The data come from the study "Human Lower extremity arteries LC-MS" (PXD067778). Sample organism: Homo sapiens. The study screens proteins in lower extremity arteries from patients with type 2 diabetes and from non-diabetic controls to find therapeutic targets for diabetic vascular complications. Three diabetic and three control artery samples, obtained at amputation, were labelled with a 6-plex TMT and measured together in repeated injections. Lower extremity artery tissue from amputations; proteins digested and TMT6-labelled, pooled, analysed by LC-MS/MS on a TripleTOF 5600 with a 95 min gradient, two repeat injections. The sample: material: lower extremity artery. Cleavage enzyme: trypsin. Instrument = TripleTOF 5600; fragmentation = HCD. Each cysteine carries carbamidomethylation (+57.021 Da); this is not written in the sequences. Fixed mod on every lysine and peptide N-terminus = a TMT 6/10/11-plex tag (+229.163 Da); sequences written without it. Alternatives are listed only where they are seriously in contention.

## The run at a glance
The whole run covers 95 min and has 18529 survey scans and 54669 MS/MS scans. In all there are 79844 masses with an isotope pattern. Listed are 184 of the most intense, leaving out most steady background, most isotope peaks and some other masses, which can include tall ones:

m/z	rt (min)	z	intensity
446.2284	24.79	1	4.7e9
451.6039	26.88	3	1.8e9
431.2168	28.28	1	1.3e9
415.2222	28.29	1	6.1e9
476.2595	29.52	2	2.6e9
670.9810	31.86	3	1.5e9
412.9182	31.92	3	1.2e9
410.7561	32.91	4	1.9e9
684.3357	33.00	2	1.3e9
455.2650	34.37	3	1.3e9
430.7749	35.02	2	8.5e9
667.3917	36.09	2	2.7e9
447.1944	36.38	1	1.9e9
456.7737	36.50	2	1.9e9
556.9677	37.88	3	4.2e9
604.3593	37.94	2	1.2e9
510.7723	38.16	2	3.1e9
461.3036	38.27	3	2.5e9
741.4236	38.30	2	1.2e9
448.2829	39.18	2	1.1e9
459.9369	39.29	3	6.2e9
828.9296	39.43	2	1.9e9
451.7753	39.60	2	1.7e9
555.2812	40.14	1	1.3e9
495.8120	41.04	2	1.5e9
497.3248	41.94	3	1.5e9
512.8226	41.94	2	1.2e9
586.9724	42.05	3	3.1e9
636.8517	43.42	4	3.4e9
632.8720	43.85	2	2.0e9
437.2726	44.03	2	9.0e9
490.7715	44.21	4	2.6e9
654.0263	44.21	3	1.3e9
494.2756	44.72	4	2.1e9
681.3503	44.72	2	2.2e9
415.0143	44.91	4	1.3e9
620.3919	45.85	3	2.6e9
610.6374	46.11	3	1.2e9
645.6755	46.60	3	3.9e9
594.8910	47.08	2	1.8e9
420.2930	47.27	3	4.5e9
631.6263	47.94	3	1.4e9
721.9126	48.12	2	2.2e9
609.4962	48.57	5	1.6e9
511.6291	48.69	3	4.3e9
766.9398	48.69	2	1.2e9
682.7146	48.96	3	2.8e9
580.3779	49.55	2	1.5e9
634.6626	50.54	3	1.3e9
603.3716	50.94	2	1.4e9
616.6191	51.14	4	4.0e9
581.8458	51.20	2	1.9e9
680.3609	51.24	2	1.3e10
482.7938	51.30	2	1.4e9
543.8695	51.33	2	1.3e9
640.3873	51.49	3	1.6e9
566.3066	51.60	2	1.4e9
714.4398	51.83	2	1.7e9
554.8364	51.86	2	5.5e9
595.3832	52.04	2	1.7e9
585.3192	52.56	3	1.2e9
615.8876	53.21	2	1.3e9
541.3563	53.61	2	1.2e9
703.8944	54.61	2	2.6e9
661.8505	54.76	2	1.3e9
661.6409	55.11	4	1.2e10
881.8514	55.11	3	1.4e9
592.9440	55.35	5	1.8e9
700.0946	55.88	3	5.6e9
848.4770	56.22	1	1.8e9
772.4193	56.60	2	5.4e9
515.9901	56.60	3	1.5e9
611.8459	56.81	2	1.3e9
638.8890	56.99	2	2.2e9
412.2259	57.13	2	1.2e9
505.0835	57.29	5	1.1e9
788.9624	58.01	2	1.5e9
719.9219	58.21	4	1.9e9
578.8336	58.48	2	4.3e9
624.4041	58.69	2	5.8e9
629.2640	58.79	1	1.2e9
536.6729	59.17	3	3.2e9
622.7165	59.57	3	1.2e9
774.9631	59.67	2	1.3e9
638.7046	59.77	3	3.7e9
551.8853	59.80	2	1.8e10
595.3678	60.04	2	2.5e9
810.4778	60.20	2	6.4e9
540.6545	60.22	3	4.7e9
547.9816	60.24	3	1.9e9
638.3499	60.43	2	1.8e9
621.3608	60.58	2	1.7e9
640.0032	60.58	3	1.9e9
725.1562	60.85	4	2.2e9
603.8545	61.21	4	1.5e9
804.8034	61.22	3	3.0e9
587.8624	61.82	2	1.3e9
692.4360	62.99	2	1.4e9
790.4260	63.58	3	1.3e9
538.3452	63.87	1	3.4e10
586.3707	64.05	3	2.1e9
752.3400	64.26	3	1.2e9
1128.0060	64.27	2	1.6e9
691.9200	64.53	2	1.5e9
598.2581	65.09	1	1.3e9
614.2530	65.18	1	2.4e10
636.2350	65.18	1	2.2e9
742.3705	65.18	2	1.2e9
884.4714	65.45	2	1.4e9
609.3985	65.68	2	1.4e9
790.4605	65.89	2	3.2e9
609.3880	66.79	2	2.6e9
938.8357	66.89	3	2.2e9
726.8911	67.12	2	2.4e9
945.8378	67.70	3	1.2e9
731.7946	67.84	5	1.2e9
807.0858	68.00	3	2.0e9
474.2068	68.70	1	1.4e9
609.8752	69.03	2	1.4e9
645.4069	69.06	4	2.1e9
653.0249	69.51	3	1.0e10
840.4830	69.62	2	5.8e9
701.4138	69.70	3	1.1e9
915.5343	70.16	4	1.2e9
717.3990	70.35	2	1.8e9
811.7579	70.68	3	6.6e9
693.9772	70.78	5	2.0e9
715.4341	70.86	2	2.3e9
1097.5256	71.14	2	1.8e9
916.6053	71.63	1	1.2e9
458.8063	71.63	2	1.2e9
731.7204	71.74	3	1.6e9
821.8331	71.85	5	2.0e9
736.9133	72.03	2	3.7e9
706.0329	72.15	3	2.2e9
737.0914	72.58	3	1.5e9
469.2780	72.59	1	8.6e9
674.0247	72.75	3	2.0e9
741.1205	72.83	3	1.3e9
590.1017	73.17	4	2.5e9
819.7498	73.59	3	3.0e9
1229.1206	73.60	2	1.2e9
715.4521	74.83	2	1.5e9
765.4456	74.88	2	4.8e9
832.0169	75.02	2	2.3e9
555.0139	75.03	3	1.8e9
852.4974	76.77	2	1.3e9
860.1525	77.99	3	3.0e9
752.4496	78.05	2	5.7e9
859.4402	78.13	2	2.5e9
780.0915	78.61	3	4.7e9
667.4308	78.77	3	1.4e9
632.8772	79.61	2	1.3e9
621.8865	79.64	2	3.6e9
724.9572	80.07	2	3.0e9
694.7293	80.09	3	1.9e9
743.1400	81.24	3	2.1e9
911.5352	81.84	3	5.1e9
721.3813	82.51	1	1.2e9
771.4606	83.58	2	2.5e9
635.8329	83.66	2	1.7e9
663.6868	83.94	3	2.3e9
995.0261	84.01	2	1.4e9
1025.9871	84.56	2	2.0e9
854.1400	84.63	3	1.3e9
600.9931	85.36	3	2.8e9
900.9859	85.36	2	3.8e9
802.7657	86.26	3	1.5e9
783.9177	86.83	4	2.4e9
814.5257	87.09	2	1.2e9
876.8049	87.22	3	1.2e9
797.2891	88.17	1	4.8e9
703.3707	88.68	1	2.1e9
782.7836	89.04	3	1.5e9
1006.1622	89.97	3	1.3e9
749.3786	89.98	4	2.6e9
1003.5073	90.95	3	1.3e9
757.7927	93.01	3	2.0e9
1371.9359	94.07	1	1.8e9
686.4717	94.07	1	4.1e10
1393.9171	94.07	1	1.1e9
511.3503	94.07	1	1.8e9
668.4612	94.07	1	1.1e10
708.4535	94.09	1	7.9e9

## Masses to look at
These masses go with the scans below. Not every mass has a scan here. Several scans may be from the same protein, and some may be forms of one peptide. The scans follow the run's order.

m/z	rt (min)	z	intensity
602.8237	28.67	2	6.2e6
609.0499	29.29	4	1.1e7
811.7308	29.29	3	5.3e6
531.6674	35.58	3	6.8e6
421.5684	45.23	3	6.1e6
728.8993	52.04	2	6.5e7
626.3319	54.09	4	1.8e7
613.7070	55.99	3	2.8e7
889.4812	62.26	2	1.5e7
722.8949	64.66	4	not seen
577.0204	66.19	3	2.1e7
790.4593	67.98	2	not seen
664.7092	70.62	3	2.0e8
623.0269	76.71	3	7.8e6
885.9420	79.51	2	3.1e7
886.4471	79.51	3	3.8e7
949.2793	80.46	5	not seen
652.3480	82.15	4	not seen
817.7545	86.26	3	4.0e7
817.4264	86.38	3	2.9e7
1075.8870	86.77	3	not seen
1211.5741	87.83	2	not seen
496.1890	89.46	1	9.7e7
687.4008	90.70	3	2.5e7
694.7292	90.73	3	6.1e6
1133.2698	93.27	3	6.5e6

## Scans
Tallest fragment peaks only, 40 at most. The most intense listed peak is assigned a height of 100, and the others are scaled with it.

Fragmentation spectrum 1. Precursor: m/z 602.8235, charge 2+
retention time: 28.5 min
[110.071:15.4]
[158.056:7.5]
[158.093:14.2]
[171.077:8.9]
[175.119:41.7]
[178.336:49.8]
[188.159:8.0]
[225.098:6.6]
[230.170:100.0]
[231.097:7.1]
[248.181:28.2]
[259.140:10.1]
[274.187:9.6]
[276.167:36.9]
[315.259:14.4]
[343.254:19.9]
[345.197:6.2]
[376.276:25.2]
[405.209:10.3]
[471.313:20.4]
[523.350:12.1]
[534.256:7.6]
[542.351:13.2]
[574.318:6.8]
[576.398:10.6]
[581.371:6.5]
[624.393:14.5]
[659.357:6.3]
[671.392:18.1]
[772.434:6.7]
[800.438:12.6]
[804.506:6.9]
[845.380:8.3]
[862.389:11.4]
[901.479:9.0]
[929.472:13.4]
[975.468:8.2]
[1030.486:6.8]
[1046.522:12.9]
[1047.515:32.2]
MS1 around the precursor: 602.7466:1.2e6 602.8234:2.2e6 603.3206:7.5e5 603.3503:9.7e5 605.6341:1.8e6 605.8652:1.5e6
Best candidate: LQAEEETR - very high
From: Synemin (SYNM, O15061)
Matched peaks: 158.093 -> y1-NH3, 175.119 -> y1, 230.170 -> tag ion, 259.140 -> y2-NH3, 276.167 -> y2, 315.259 -> a1, 343.254 -> b1, 405.209 -> y3, 471.313 -> b2, 534.256 -> y4, 542.351 -> b3, 671.392 -> b4, 800.438 -> b5, 862.389 -> y7, 901.479 -> a6, 929.472 -> b6

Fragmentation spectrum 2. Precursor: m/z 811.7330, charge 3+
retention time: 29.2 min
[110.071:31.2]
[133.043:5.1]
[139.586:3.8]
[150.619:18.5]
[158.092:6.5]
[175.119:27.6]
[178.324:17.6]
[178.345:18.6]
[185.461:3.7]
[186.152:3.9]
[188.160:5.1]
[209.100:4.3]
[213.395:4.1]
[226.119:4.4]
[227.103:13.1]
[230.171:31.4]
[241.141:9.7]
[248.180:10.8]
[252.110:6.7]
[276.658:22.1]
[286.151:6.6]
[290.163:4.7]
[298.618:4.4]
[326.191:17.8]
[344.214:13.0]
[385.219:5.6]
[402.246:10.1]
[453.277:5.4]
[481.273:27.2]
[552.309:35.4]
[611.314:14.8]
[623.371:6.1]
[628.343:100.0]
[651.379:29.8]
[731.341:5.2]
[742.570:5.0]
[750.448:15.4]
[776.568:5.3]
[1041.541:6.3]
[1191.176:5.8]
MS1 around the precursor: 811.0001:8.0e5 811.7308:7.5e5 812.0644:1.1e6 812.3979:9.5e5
Best candidate: NHAVVCQGCHNAIDPEVQR - very high
From: Testin (TES, Q9UGI8)
Matched peaks: 110.071 -> imm. H, 133.043 -> imm. C(cam), 158.092 -> y1-NH3, 175.119 -> y1, 227.103 -> PE internal, 230.171 -> tag ion, 241.141 -> b2++, 252.110 -> HN internal, 276.658 -> b3++, 286.151 -> y2-NH3, 326.191 -> b4++, 344.214 -> b1, 385.219 -> y3-NH3, 402.246 -> y3, 453.277 -> a2, 481.273 -> b2, 552.309 -> b3, 611.314 -> y5-NH3, 628.343 -> y5, 651.379 -> b4, 750.448 -> b5, 1041.541 -> y9

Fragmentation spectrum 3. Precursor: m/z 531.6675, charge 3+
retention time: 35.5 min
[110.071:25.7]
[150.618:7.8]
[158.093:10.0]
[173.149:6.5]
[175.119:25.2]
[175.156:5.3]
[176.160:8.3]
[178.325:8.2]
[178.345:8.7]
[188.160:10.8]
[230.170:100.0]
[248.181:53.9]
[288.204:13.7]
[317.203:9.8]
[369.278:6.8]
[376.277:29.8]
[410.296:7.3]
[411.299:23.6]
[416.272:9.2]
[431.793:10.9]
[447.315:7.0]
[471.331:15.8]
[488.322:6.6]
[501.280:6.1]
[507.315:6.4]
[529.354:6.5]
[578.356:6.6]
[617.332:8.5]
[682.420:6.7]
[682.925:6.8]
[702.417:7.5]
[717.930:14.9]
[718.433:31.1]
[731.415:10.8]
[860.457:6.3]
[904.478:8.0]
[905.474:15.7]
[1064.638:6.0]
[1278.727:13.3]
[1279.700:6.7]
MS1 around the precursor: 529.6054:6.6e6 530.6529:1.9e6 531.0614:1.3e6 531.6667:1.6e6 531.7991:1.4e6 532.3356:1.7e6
Best candidate: SVISDEKK - very high
From: Synemin (SYNM, O15061)
Matched peaks: 230.170 -> tag ion, 317.203 -> b1, 376.277 -> y1, 416.272 -> b2, 431.793 -> y3++, 529.354 -> b3, 731.415 -> b5, 860.457 -> b6, 1064.638 -> y5

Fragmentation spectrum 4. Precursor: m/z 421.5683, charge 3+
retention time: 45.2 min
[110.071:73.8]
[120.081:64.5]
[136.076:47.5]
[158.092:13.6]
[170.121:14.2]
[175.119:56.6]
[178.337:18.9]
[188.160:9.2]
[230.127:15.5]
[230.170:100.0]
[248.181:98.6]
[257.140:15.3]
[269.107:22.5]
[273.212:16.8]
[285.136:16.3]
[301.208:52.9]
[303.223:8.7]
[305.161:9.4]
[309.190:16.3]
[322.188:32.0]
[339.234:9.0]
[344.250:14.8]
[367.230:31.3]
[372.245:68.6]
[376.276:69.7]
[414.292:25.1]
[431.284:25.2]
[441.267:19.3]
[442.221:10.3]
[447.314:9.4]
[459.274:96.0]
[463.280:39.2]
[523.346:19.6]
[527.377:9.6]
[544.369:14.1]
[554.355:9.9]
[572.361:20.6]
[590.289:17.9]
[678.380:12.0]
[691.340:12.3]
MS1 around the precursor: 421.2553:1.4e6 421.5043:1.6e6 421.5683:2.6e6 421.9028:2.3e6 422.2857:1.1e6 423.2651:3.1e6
Best candidate: AASLTMHFR - very high
From: Synemin (SYNM, O15061)
Matched peaks: 110.071 -> imm. H, 120.081 -> imm. F, 158.092 -> y1-NH3, 175.119 -> y1, 230.127 -> y3++, 230.170 -> tag ion, 257.140 -> HF-CO internal, 269.107 -> MH internal, 273.212 -> a1, 285.136 -> HF internal, 301.208 -> b1, 305.161 -> y2-NH3, 322.188 -> y2, 344.250 -> a2, 372.245 -> b2, 431.284 -> a3, 441.267 -> b3-H2O, 442.221 -> y3-NH3, 459.274 -> b3, 544.369 -> a4, 554.355 -> b4-H2O, 572.361 -> b4, 590.289 -> y4, 691.340 -> y5

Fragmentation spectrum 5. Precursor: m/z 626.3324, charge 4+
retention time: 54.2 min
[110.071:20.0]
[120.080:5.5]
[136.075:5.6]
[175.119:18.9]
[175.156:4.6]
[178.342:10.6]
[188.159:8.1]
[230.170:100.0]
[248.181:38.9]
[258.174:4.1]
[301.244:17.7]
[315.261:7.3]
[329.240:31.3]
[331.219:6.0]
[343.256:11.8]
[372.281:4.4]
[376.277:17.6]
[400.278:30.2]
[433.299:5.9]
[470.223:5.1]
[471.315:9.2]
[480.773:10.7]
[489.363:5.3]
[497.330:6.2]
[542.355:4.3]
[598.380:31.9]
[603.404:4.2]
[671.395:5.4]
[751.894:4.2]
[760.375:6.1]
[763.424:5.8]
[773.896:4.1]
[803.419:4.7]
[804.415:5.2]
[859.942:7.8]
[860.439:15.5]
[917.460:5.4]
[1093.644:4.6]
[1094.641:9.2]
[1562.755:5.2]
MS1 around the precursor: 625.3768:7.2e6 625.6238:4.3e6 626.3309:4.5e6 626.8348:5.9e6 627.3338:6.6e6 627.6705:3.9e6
Against scan 1, this peptide measures about 1297.67 Da heavier. Recurring here: scan 1's b1, b2, b3, b4 and y1.
Best candidate: LQAEEETRLCAQEAEALRR - high
From: Synemin (SYNM, O15061)
Matched peaks: 175.119 -> y1, 230.170 -> tag ion, 258.174 -> y4++, 315.261 -> a1, 331.219 -> y2, 343.256 -> b1, 471.315 -> b2, 497.330 -> y4-H2O, 542.355 -> b3, 671.395 -> b4

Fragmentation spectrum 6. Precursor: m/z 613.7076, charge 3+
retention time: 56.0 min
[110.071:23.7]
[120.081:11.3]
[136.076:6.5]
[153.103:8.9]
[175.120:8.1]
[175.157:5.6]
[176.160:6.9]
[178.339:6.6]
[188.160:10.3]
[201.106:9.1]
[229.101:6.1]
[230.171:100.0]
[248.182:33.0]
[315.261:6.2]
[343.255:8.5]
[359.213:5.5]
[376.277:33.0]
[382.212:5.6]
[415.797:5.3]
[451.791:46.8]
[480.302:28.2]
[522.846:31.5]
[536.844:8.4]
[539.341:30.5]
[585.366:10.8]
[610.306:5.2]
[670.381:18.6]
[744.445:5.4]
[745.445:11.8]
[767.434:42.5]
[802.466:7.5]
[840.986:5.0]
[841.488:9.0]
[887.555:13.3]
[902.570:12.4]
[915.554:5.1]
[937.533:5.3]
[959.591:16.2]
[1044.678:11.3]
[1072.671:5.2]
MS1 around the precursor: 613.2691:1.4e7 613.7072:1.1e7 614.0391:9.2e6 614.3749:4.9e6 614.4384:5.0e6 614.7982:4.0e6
Best candidate: LKSDGIPMYK - very high
From: Testin (TES, Q9UGI8)
Matched peaks: 136.076 -> imm. Y, 201.106 -> PM-CO internal, 229.101 -> PM internal, 230.171 -> tag ion, 315.261 -> a1, 343.255 -> b1, 376.277 -> y1, 451.791 -> b4++, 480.302 -> b5++, 536.844 -> b6++, 539.341 -> y2, 585.366 -> b7++, 670.381 -> y3, 767.434 -> y4, 902.570 -> b4, 937.533 -> y6, 959.591 -> b5, 1044.678 -> a6, 1072.671 -> b6

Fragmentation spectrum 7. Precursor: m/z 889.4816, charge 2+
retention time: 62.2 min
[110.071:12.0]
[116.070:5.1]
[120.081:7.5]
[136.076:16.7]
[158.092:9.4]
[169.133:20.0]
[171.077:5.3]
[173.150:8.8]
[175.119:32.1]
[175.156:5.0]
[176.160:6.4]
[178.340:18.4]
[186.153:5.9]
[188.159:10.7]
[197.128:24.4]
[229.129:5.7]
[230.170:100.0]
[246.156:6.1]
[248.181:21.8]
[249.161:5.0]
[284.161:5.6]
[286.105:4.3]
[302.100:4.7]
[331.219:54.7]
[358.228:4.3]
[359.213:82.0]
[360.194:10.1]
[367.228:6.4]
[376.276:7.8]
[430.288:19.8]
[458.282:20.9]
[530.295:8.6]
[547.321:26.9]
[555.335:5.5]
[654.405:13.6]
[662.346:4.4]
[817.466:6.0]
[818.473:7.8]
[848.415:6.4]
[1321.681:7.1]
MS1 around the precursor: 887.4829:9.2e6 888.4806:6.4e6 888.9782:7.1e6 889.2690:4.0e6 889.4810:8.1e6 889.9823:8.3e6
Best candidate: EVPVYIGEDSTIAR - very high
From: Synemin (SYNM, O15061)
Matched peaks: 136.076 -> imm. Y, 158.092 -> y1-NH3, 169.133 -> VP-CO internal, 175.119 -> y1, 197.128 -> VP internal, 229.129 -> y2-NH3, 230.170 -> tag ion, 246.156 -> y2, 302.100 -> GED internal, 331.219 -> a1, 359.213 -> b1, 360.194 -> PVY internal, 430.288 -> a2, 458.282 -> b2, 530.295 -> y5-NH3, 547.321 -> y5, 555.335 -> b3, 654.405 -> b4, 662.346 -> y6, 817.466 -> b5, 848.415 -> y8

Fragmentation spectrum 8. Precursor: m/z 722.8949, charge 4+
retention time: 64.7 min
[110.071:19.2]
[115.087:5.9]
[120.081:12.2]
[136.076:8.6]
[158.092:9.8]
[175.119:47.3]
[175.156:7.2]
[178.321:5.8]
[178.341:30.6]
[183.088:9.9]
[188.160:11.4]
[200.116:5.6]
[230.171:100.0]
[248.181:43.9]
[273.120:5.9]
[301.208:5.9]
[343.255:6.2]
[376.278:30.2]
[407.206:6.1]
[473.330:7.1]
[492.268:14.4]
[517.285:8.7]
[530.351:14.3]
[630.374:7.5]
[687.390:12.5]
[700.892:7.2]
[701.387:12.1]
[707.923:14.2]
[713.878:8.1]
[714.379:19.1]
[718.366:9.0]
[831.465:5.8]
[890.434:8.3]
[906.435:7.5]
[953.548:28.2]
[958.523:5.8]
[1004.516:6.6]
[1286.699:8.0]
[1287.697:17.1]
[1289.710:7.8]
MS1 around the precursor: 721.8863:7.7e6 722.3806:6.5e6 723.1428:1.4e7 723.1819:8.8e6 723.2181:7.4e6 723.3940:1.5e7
Best candidate: SEALGVGDVKLPCEMDAQGPK - high
From: Testin (TES, Q9UGI8)
Matched peaks: 230.171 -> tag ion, 376.278 -> y1, 473.330 -> y2, 517.285 -> b3, 530.351 -> y3, 630.374 -> b4, 687.390 -> b5, 707.923 -> b10++, 958.523 -> b8, 1286.699 -> y20++

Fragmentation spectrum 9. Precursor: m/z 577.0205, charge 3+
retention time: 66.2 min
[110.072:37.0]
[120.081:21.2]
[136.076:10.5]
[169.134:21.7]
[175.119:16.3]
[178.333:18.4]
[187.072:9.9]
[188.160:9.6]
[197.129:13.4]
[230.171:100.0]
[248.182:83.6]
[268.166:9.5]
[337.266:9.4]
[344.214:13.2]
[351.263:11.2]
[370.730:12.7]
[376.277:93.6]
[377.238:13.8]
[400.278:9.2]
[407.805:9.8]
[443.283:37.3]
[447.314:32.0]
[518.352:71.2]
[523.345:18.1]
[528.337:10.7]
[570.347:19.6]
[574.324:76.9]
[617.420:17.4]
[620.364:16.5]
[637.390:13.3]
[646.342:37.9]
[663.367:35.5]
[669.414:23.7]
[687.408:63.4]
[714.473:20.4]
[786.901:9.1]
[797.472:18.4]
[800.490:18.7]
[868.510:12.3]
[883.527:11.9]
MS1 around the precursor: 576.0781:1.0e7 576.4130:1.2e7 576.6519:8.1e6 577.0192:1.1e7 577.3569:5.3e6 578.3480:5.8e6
Best candidate: NVMILTNPVAAK - very high
From: Testin (TES, Q9UGI8)
Matched peaks: 169.134 -> PV-CO internal, 197.129 -> PV internal, 230.171 -> tag ion, 268.166 -> PVA internal, 344.214 -> b1, 376.277 -> y1, 443.283 -> b2, 447.314 -> y2, 518.352 -> y3, 574.324 -> b3, 617.420 -> y4, 687.408 -> b4, 714.473 -> y5, 800.490 -> b5, 883.527 -> b6-H2O

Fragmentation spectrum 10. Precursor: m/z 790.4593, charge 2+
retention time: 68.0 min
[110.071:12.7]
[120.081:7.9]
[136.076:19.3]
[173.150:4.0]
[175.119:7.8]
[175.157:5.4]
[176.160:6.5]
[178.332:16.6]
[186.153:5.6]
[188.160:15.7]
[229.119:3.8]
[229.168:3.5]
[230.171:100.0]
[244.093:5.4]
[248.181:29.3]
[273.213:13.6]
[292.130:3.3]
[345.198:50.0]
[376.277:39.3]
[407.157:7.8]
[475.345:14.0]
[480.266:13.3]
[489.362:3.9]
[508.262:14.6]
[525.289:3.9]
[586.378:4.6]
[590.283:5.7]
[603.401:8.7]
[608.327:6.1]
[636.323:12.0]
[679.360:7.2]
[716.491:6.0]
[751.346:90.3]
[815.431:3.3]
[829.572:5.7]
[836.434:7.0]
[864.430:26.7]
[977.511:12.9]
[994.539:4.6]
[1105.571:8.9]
Best candidate: DYQDLLQVK - very high
From: Synemin (SYNM, O15061)
Matched peaks: 136.076 -> imm. Y, 229.119 -> DL internal, 230.171 -> tag ion, 244.093 -> QD internal, 292.130 -> YQ internal, 345.198 -> b1, 376.277 -> y1, 407.157 -> YQD internal, 475.345 -> y2, 480.266 -> a2, 508.262 -> b2, 586.378 -> y3-NH3, 603.401 -> y3, 608.327 -> a3, 636.323 -> b3, 716.491 -> y4, 751.346 -> b4, 829.572 -> y5, 836.434 -> a5, 864.430 -> b5, 977.511 -> b6, 1105.571 -> b7

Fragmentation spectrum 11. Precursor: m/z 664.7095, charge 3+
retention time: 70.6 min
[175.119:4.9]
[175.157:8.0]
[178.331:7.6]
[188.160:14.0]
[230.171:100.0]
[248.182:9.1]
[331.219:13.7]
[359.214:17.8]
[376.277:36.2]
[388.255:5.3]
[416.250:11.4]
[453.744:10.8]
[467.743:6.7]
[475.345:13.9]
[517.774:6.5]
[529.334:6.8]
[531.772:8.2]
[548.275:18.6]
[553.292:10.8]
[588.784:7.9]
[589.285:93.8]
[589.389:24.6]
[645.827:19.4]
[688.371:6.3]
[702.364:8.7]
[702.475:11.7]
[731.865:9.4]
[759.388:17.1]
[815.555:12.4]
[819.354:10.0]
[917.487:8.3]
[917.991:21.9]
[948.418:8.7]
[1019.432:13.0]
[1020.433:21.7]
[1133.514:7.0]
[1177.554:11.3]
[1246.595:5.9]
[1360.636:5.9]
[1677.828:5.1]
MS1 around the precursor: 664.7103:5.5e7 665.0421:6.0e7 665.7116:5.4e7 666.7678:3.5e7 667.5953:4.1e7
Best candidate: EVKEM(+15.99)EQFVK plus a sodium ion in place of a proton (+21.982 Da), site not determined - very low
From: Testin (TES, Q9UGI8), if the peptide is right
Matched peaks: 230.171 -> tag ion, 331.219 -> a1, 359.214 -> b1, 376.277 -> y1, 475.345 -> y2, 589.285 -> y7++, 759.388 -> b8++

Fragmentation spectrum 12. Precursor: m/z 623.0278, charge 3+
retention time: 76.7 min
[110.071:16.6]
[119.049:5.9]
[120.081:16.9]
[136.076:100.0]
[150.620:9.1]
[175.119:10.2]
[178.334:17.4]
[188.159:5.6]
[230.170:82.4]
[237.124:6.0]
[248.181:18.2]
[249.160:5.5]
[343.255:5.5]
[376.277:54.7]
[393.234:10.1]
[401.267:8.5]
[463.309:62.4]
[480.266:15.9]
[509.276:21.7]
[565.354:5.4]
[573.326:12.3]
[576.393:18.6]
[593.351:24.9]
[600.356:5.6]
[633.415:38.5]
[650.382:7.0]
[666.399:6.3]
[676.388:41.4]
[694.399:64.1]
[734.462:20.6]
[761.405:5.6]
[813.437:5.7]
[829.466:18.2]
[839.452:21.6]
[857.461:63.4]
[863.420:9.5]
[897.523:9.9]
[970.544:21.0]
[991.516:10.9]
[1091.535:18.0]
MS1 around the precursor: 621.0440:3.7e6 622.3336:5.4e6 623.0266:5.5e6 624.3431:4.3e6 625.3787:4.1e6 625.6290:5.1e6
Best candidate: YSLTYIYTGLSK - very high
From: Zinc-alpha-2-glycoprotein (AZGP1, P25311)
Matched peaks: 136.076 -> imm. Y, 230.170 -> tag ion, 376.277 -> y1, 393.234 -> b1, 463.309 -> y2, 480.266 -> b2, 565.354 -> a3, 576.393 -> y3, 593.351 -> b3, 633.415 -> y4, 676.388 -> b4-H2O, 694.399 -> b4, 734.462 -> y5, 829.466 -> a5, 839.452 -> b5-H2O, 857.461 -> b5, 897.523 -> y6, 970.544 -> b6

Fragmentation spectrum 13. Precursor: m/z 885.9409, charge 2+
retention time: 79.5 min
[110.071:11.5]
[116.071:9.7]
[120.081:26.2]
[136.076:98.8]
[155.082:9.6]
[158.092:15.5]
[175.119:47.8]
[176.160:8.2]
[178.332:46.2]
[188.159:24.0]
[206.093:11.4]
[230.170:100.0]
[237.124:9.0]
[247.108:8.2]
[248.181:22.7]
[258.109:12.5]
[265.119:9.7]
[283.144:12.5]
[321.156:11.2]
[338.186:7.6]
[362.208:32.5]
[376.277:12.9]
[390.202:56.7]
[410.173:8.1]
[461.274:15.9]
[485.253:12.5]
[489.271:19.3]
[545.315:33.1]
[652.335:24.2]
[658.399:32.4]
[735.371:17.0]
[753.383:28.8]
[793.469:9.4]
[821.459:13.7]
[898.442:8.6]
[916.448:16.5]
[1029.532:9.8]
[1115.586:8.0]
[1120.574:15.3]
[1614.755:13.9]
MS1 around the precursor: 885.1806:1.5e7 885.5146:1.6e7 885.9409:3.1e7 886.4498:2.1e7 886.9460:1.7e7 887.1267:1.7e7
Best candidate: CVYTYIQEFYR - very high
From: Isoform B2 of Smoothelin (SMTN, P53814-5)
Matched peaks: 120.081 -> imm. F, 136.076 -> imm. Y, 158.092 -> y1-NH3, 175.119 -> y1, 230.170 -> tag ion, 237.124 -> YT-CO internal, 247.108 -> YT-H2O internal, 258.109 -> QE internal, 265.119 -> YT internal, 321.156 -> y2-NH3, 338.186 -> y2, 362.208 -> a1, 390.202 -> b1, 461.274 -> a2, 485.253 -> y3, 489.271 -> b2, 652.335 -> b3, 735.371 -> b4-H2O, 753.383 -> b4, 898.442 -> b5-H2O, 916.448 -> b5, 1029.532 -> b6

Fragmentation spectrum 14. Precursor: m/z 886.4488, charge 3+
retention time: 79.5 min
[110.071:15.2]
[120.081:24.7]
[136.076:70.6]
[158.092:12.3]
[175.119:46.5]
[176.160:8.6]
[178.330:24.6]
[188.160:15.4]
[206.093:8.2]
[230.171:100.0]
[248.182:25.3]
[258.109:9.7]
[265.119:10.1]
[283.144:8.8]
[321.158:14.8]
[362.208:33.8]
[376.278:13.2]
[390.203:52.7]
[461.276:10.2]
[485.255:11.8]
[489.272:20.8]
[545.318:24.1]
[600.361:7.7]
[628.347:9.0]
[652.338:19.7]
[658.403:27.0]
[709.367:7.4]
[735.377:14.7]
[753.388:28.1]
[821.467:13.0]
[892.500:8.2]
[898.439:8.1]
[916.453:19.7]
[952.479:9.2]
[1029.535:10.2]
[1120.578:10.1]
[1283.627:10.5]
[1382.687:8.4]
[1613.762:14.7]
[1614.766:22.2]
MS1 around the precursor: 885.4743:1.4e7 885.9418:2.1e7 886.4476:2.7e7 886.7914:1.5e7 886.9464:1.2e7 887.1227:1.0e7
Best candidate: EPDWKCVYTYIQEFYR picked at isotope +2 - very low; EPDWKCVYTYIQ(+0.98)EFYR picked at isotope +1 - very low
From: Isoform B2 of Smoothelin (SMTN, P53814-5), if the peptide is right
Matched peaks, assuming the first: 120.081 -> imm. F, 136.076 -> imm. Y, 158.092 -> y1-NH3, 175.119 -> y1, 230.171 -> tag ion, 321.158 -> y2-NH3, 485.255 -> y3, 916.453 -> PDWKC internal

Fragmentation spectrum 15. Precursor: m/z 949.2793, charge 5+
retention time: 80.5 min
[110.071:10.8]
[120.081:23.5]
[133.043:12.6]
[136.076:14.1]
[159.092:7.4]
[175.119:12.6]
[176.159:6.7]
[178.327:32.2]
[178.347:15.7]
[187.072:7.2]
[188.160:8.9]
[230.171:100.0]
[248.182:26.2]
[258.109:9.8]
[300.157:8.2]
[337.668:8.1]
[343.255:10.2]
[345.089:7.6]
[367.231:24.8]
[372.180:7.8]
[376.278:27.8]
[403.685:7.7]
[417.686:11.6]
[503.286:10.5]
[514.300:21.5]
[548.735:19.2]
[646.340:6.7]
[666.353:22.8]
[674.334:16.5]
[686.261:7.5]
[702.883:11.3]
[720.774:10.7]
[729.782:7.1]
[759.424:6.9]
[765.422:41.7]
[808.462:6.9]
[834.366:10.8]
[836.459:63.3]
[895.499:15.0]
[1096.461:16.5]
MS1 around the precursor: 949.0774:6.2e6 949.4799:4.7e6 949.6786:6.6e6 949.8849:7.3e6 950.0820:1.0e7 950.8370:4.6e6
Best candidate: HFCCFDCDSILAGEIYVMVNDKPVCKPCYVK picked at isotope +1 - moderate; HFCCFDCDSILAGEIYVMVN(+0.98)DKPVCKPCYVK - very low
From: Testin (TES, Q9UGI8)
Matched peaks, assuming the first: 110.071 -> imm. H, 120.081 -> imm. F, 133.043 -> imm. C(cam), 136.076 -> imm. Y, 230.171 -> tag ion, 258.109 -> AGE internal, 300.157 -> GEI internal, 337.668 -> b3++, 367.231 -> b1, 376.278 -> y1, 417.686 -> b4++, 514.300 -> b2, 548.735 -> b6++, 646.340 -> a3, 674.334 -> b3, 686.261 -> b8++, 720.774 -> b9-H2O++, 729.782 -> b9++, 834.366 -> b4, 895.499 -> y5, 1096.461 -> b6

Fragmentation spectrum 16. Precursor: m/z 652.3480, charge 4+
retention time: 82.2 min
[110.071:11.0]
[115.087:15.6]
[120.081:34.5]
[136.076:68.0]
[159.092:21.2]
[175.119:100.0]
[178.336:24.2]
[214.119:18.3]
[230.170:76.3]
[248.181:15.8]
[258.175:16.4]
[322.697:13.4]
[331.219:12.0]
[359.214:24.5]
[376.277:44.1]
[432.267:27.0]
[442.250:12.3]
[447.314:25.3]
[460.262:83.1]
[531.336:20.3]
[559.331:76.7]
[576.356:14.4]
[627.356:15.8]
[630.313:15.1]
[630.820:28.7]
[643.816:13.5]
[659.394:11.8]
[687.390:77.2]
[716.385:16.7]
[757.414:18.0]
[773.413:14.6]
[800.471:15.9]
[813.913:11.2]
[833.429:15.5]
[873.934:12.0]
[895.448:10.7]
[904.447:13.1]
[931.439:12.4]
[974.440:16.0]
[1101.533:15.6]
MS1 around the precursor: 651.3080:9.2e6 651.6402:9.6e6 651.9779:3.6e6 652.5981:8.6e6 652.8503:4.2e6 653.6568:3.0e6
Best candidate: ETVQLYEDEVRELEEALRR - very high
From: Synemin (SYNM, O15061)
Matched peaks: 136.076 -> imm. Y, 175.119 -> y1, 230.170 -> tag ion, 258.175 -> y4++, 322.697 -> y5++, 331.219 -> y2, 359.214 -> b1, 432.267 -> a2, 442.250 -> b2-H2O, 460.262 -> b2, 531.336 -> a3, 559.331 -> b3, 627.356 -> y5-NH3, 659.394 -> a4, 687.390 -> b4, 800.471 -> b5, 813.913 -> y13-NH3++, 895.448 -> y14-NH3++

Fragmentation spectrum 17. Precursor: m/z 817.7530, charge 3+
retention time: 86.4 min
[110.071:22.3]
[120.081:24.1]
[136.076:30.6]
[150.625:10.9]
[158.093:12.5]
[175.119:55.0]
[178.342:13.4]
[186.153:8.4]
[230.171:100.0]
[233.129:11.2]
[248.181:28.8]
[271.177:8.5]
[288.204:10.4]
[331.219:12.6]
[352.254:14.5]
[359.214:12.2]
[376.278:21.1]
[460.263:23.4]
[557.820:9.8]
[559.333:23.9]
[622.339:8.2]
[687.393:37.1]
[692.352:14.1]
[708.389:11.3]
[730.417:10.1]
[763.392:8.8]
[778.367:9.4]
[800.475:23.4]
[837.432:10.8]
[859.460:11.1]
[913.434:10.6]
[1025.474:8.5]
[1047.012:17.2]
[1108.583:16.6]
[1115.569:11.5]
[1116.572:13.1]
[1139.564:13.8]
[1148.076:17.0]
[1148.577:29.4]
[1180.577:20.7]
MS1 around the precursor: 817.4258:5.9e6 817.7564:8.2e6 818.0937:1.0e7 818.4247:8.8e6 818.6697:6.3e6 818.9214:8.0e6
Best candidate: ETVQLYEDEVRELEEALR picked at isotope +1 - high
From: Synemin (SYNM, O15061)
Matched peaks: 136.076 -> imm. Y, 158.093 -> y1-NH3, 175.119 -> y1, 230.171 -> tag ion, 271.177 -> y2-NH3, 288.204 -> y2, 331.219 -> a1, 359.214 -> b1, 460.263 -> b2, 557.820 -> y9++, 559.333 -> b3, 622.339 -> y10++, 687.393 -> b4, 730.417 -> y6, 800.475 -> b5, 859.460 -> y7

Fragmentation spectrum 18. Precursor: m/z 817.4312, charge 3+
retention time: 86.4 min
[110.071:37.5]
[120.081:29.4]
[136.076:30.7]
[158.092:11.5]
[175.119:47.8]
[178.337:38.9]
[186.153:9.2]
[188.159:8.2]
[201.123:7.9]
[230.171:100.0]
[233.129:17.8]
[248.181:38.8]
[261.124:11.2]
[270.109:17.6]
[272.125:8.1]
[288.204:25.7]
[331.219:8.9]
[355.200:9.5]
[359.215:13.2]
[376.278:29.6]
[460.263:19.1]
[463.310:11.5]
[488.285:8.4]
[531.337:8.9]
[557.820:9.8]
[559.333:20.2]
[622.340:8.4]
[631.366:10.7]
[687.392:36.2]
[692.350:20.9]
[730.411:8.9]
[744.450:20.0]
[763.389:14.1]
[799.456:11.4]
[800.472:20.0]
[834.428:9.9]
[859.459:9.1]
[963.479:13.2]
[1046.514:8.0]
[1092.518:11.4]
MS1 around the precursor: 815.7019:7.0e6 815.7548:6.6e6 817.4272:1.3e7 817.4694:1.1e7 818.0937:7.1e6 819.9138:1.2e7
Compared with scan 16, the neutral mass is about 156.09 Da lighter. Recurring here: that scan's b1, b2, b3, b4, b5 and y1.
Best candidate: ETVQLYEDEVRELEEALR - very high
From: Synemin (SYNM, O15061)
Matched peaks: 136.076 -> imm. Y, 158.092 -> y1-NH3, 175.119 -> y1, 230.171 -> tag ion, 288.204 -> y2, 331.219 -> a1, 359.215 -> b1, 460.263 -> b2, 488.285 -> y4, 531.337 -> a3, 557.820 -> y9++, 559.333 -> b3, 622.340 -> y10++, 687.392 -> b4, 730.411 -> y6, 800.472 -> b5, 859.459 -> y7, 1046.514 -> b15++

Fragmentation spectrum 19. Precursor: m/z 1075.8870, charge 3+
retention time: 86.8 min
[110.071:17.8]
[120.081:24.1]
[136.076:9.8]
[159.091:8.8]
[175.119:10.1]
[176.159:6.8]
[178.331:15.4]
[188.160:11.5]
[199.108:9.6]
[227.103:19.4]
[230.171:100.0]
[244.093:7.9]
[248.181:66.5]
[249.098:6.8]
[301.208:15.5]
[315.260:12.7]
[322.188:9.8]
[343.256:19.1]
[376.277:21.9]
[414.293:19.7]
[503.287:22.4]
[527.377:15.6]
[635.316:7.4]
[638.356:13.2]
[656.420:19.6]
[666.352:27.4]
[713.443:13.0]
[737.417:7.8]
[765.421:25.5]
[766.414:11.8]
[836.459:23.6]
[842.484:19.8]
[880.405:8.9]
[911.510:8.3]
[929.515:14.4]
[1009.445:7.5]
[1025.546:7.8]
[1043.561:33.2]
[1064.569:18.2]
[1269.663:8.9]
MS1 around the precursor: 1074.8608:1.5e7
Best candidate: ALLEGESNPEIVIWAEHVENMPSEFR - high
From: Synemin (SYNM, O15061)
Matched peaks: 110.071 -> imm. H, 120.081 -> imm. F, 159.091 -> imm. W, 175.119 -> y1, 230.171 -> tag ion, 301.208 -> b1, 322.188 -> y2, 414.293 -> b2, 527.377 -> b3, 635.316 -> y5, 656.420 -> b4, 713.443 -> b5, 842.484 -> b6, 880.405 -> y7, 911.510 -> b7-H2O, 929.515 -> b7, 1009.445 -> y8, 1025.546 -> b8-H2O, 1043.561 -> b8, 1269.663 -> b10

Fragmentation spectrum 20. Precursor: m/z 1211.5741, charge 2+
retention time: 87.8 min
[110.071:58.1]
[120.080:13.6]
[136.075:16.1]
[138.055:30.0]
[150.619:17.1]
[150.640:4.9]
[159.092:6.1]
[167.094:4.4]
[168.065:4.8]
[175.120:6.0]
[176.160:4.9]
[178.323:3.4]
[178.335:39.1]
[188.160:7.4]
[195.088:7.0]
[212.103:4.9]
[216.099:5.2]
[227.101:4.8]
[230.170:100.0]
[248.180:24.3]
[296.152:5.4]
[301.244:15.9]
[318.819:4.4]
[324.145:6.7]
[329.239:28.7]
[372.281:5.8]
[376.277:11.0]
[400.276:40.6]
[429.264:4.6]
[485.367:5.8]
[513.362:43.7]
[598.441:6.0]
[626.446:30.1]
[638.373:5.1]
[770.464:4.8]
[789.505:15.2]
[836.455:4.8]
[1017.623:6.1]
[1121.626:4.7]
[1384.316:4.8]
Best candidate: VALLYLDNEEEENDGHWF - high
From: Synemin (SYNM, O15061)
Matched peaks: 110.071 -> imm. H, 120.080 -> imm. F, 136.075 -> imm. Y, 159.092 -> imm. W, 167.094 -> GH-CO internal, 195.088 -> GH internal, 230.170 -> tag ion, 296.152 -> HW-CO internal, 301.244 -> a1, 324.145 -> HW internal, 329.239 -> b1, 372.281 -> a2, 400.276 -> b2, 485.367 -> a3, 513.362 -> b3, 626.446 -> b4, 789.505 -> b5, 1017.623 -> b7

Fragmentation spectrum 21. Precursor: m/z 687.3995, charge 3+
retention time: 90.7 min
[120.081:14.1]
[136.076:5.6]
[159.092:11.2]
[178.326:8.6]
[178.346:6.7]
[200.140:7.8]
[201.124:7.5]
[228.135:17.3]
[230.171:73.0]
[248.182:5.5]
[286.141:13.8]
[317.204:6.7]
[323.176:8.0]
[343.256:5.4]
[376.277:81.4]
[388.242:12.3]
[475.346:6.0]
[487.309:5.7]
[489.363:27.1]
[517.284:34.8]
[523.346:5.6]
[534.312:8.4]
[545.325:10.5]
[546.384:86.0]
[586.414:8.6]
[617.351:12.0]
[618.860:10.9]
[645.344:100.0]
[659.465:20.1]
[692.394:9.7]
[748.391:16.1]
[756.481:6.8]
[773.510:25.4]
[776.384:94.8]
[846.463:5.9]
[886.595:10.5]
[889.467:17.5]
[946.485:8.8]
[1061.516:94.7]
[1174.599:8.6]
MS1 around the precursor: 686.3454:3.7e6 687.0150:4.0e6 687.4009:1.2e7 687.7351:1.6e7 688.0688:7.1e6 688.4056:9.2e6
Best candidate: SAEQMIGDIINLGLK - very high
From: Synemin (SYNM, O15061)
Matched peaks: 200.140 -> IN-CO internal, 228.135 -> IN internal, 230.171 -> tag ion, 286.141 -> IGD internal, 317.204 -> b1, 376.277 -> y1, 388.242 -> b2, 489.363 -> y2, 517.284 -> b3, 546.384 -> y3, 617.351 -> a4, 645.344 -> b4, 659.465 -> y4, 748.391 -> a5, 756.481 -> y5-NH3, 773.510 -> y5, 776.384 -> b5, 886.595 -> y6, 889.467 -> b6, 946.485 -> b7, 1061.516 -> b8, 1174.599 -> b9

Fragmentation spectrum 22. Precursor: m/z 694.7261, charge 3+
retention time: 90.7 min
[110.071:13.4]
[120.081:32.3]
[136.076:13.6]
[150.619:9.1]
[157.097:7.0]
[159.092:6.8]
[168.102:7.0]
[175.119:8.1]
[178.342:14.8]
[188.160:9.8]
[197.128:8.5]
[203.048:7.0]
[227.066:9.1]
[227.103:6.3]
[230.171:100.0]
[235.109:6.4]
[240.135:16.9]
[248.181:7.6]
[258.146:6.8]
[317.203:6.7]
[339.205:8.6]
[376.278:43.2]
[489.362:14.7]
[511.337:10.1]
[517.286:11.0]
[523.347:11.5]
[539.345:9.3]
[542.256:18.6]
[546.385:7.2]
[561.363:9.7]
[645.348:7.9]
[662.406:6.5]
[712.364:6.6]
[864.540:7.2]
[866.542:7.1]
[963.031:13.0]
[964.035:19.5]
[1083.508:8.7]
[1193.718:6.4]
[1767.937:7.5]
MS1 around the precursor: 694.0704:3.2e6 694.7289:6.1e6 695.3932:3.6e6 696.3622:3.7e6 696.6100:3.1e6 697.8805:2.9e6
Against scan 21, this peptide measures about 21.98 Da heavier. Shared peaks include scan 21's b1, b3, b4, y1, y2 and y3. Shifted by that mass: that scan's b8 to 1083.508.
Best candidate: SAEQMIGDIINLGLK and a sodium ion in place of a proton (+21.982 Da), position not fixed by the fragments - high
From: Synemin (SYNM, O15061)
Matched peaks: 230.171 -> tag ion, 317.203 -> b1, 376.278 -> y1, 489.362 -> y2, 517.286 -> b3, 546.385 -> y3, 645.348 -> b4, 1083.508 -> b8, 1193.718 -> y9

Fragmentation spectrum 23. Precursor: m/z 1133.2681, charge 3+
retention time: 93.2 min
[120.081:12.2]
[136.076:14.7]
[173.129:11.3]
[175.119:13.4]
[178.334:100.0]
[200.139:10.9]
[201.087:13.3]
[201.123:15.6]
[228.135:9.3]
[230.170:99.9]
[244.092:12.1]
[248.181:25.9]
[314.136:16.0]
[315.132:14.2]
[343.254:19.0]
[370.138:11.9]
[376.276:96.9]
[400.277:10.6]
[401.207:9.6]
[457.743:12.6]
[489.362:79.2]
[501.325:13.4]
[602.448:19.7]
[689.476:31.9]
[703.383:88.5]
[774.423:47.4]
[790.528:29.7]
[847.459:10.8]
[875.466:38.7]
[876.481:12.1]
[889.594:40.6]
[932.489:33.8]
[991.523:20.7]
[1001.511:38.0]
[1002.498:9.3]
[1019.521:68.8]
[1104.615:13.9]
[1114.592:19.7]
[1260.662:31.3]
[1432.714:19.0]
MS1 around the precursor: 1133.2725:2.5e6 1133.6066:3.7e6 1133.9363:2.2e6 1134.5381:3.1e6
Best candidate: LGTSDATGSLQGDSMTETVAENIVTSILK picked at isotope +1 - high
From: Synemin (SYNM, O15061)
Matched peaks: 173.129 -> SL-CO internal, 200.139 -> NI-CO internal, 201.087 -> AE internal, 201.123 -> SL internal, 228.135 -> NI internal, 230.170 -> tag ion, 244.092 -> EN internal, 315.132 -> AEN internal, 343.254 -> b1, 376.276 -> y1, 400.277 -> b2, 401.207 -> ETVA internal, 489.362 -> y2, 501.325 -> b3, 602.448 -> y3, 689.476 -> y4, 703.383 -> b5, 774.423 -> b6, 790.528 -> y5, 875.466 -> b7, 889.594 -> y6, 932.489 -> b8, 991.523 -> a9, 1001.511 -> b9-H2O, 1019.521 -> b9, 1114.592 -> b10-H2O, 1260.662 -> b11, 1432.714 -> b13

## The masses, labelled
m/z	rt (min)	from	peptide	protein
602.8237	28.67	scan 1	LQAEEETR	SYNM
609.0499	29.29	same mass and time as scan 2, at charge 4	NHAVVCQGCHNAIDPEVQR	TES
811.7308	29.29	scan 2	NHAVVCQGCHNAIDPEVQR	TES
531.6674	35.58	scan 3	SVISDEKK	SYNM
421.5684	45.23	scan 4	AASLTMHFR	SYNM
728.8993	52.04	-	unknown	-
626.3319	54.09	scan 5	LQAEEETRLCAQEAEALRR	SYNM
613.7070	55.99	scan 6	LKSDGIPMYK	TES
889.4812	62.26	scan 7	EVPVYIGEDSTIAR	SYNM
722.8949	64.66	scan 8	SEALGVGDVKLPCEMDAQGPK	TES
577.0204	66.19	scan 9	NVMILTNPVAAK	TES
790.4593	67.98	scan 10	DYQDLLQVK	SYNM
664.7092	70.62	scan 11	EVKEM(+15.99)EQFVK and a sodium ion in place of a proton (+21.982 Da), position not fixed by the fragments (only a guess)	TES, if the peptide is right
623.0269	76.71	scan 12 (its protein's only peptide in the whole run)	YSLTYIYTGLSK	AZGP1 (rests on one peptide)
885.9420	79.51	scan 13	CVYTYIQEFYR	SMTN
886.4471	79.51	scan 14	EPDWKCVYTYIQEFYR picked at isotope +2 (only a guess)	SMTN, if the peptide is right
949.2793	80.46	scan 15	HFCCFDCDSILAGEIYVMVNDKPVCKPCYVK picked at isotope +1 (uncertain)	TES
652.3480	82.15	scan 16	ETVQLYEDEVRELEEALRR	SYNM
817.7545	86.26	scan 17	ETVQLYEDEVRELEEALR picked at isotope +1	SYNM
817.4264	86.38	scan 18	ETVQLYEDEVRELEEALR	SYNM
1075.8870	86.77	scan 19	ALLEGESNPEIVIWAEHVENMPSEFR	SYNM
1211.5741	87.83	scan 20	VALLYLDNEEEENDGHWF	SYNM
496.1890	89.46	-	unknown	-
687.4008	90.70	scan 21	SAEQMIGDIINLGLK	SYNM
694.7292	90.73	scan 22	SAEQMIGDIINLGLK plus a sodium ion in place of a proton (+21.982 Da), site not determined	SYNM
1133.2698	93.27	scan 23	LGTSDATGSLQGDSMTETVAENIVTSILK picked at isotope +1	SYNM

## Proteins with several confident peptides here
- Scans 1, 3, 4, 5, 7, 10, 16, 17, 18, 19, 20, 21, 22 and 23: 12 peptides of Synemin (SYNM, O15061). These scans cover residues 159-167, 197-215, 221-239, 293-301, 313-338, 456-469, 620-648, 721-735 and 1540-1565 of its 1565 residues.
- Scans 2, 6, 8, 9 and 15: 5 peptides of Testin (TES, Q9UGI8). These scans cover residues 79-88, 90-101, 184-204 and 325-374 of its 421 residues. Scan 11 may belong here too.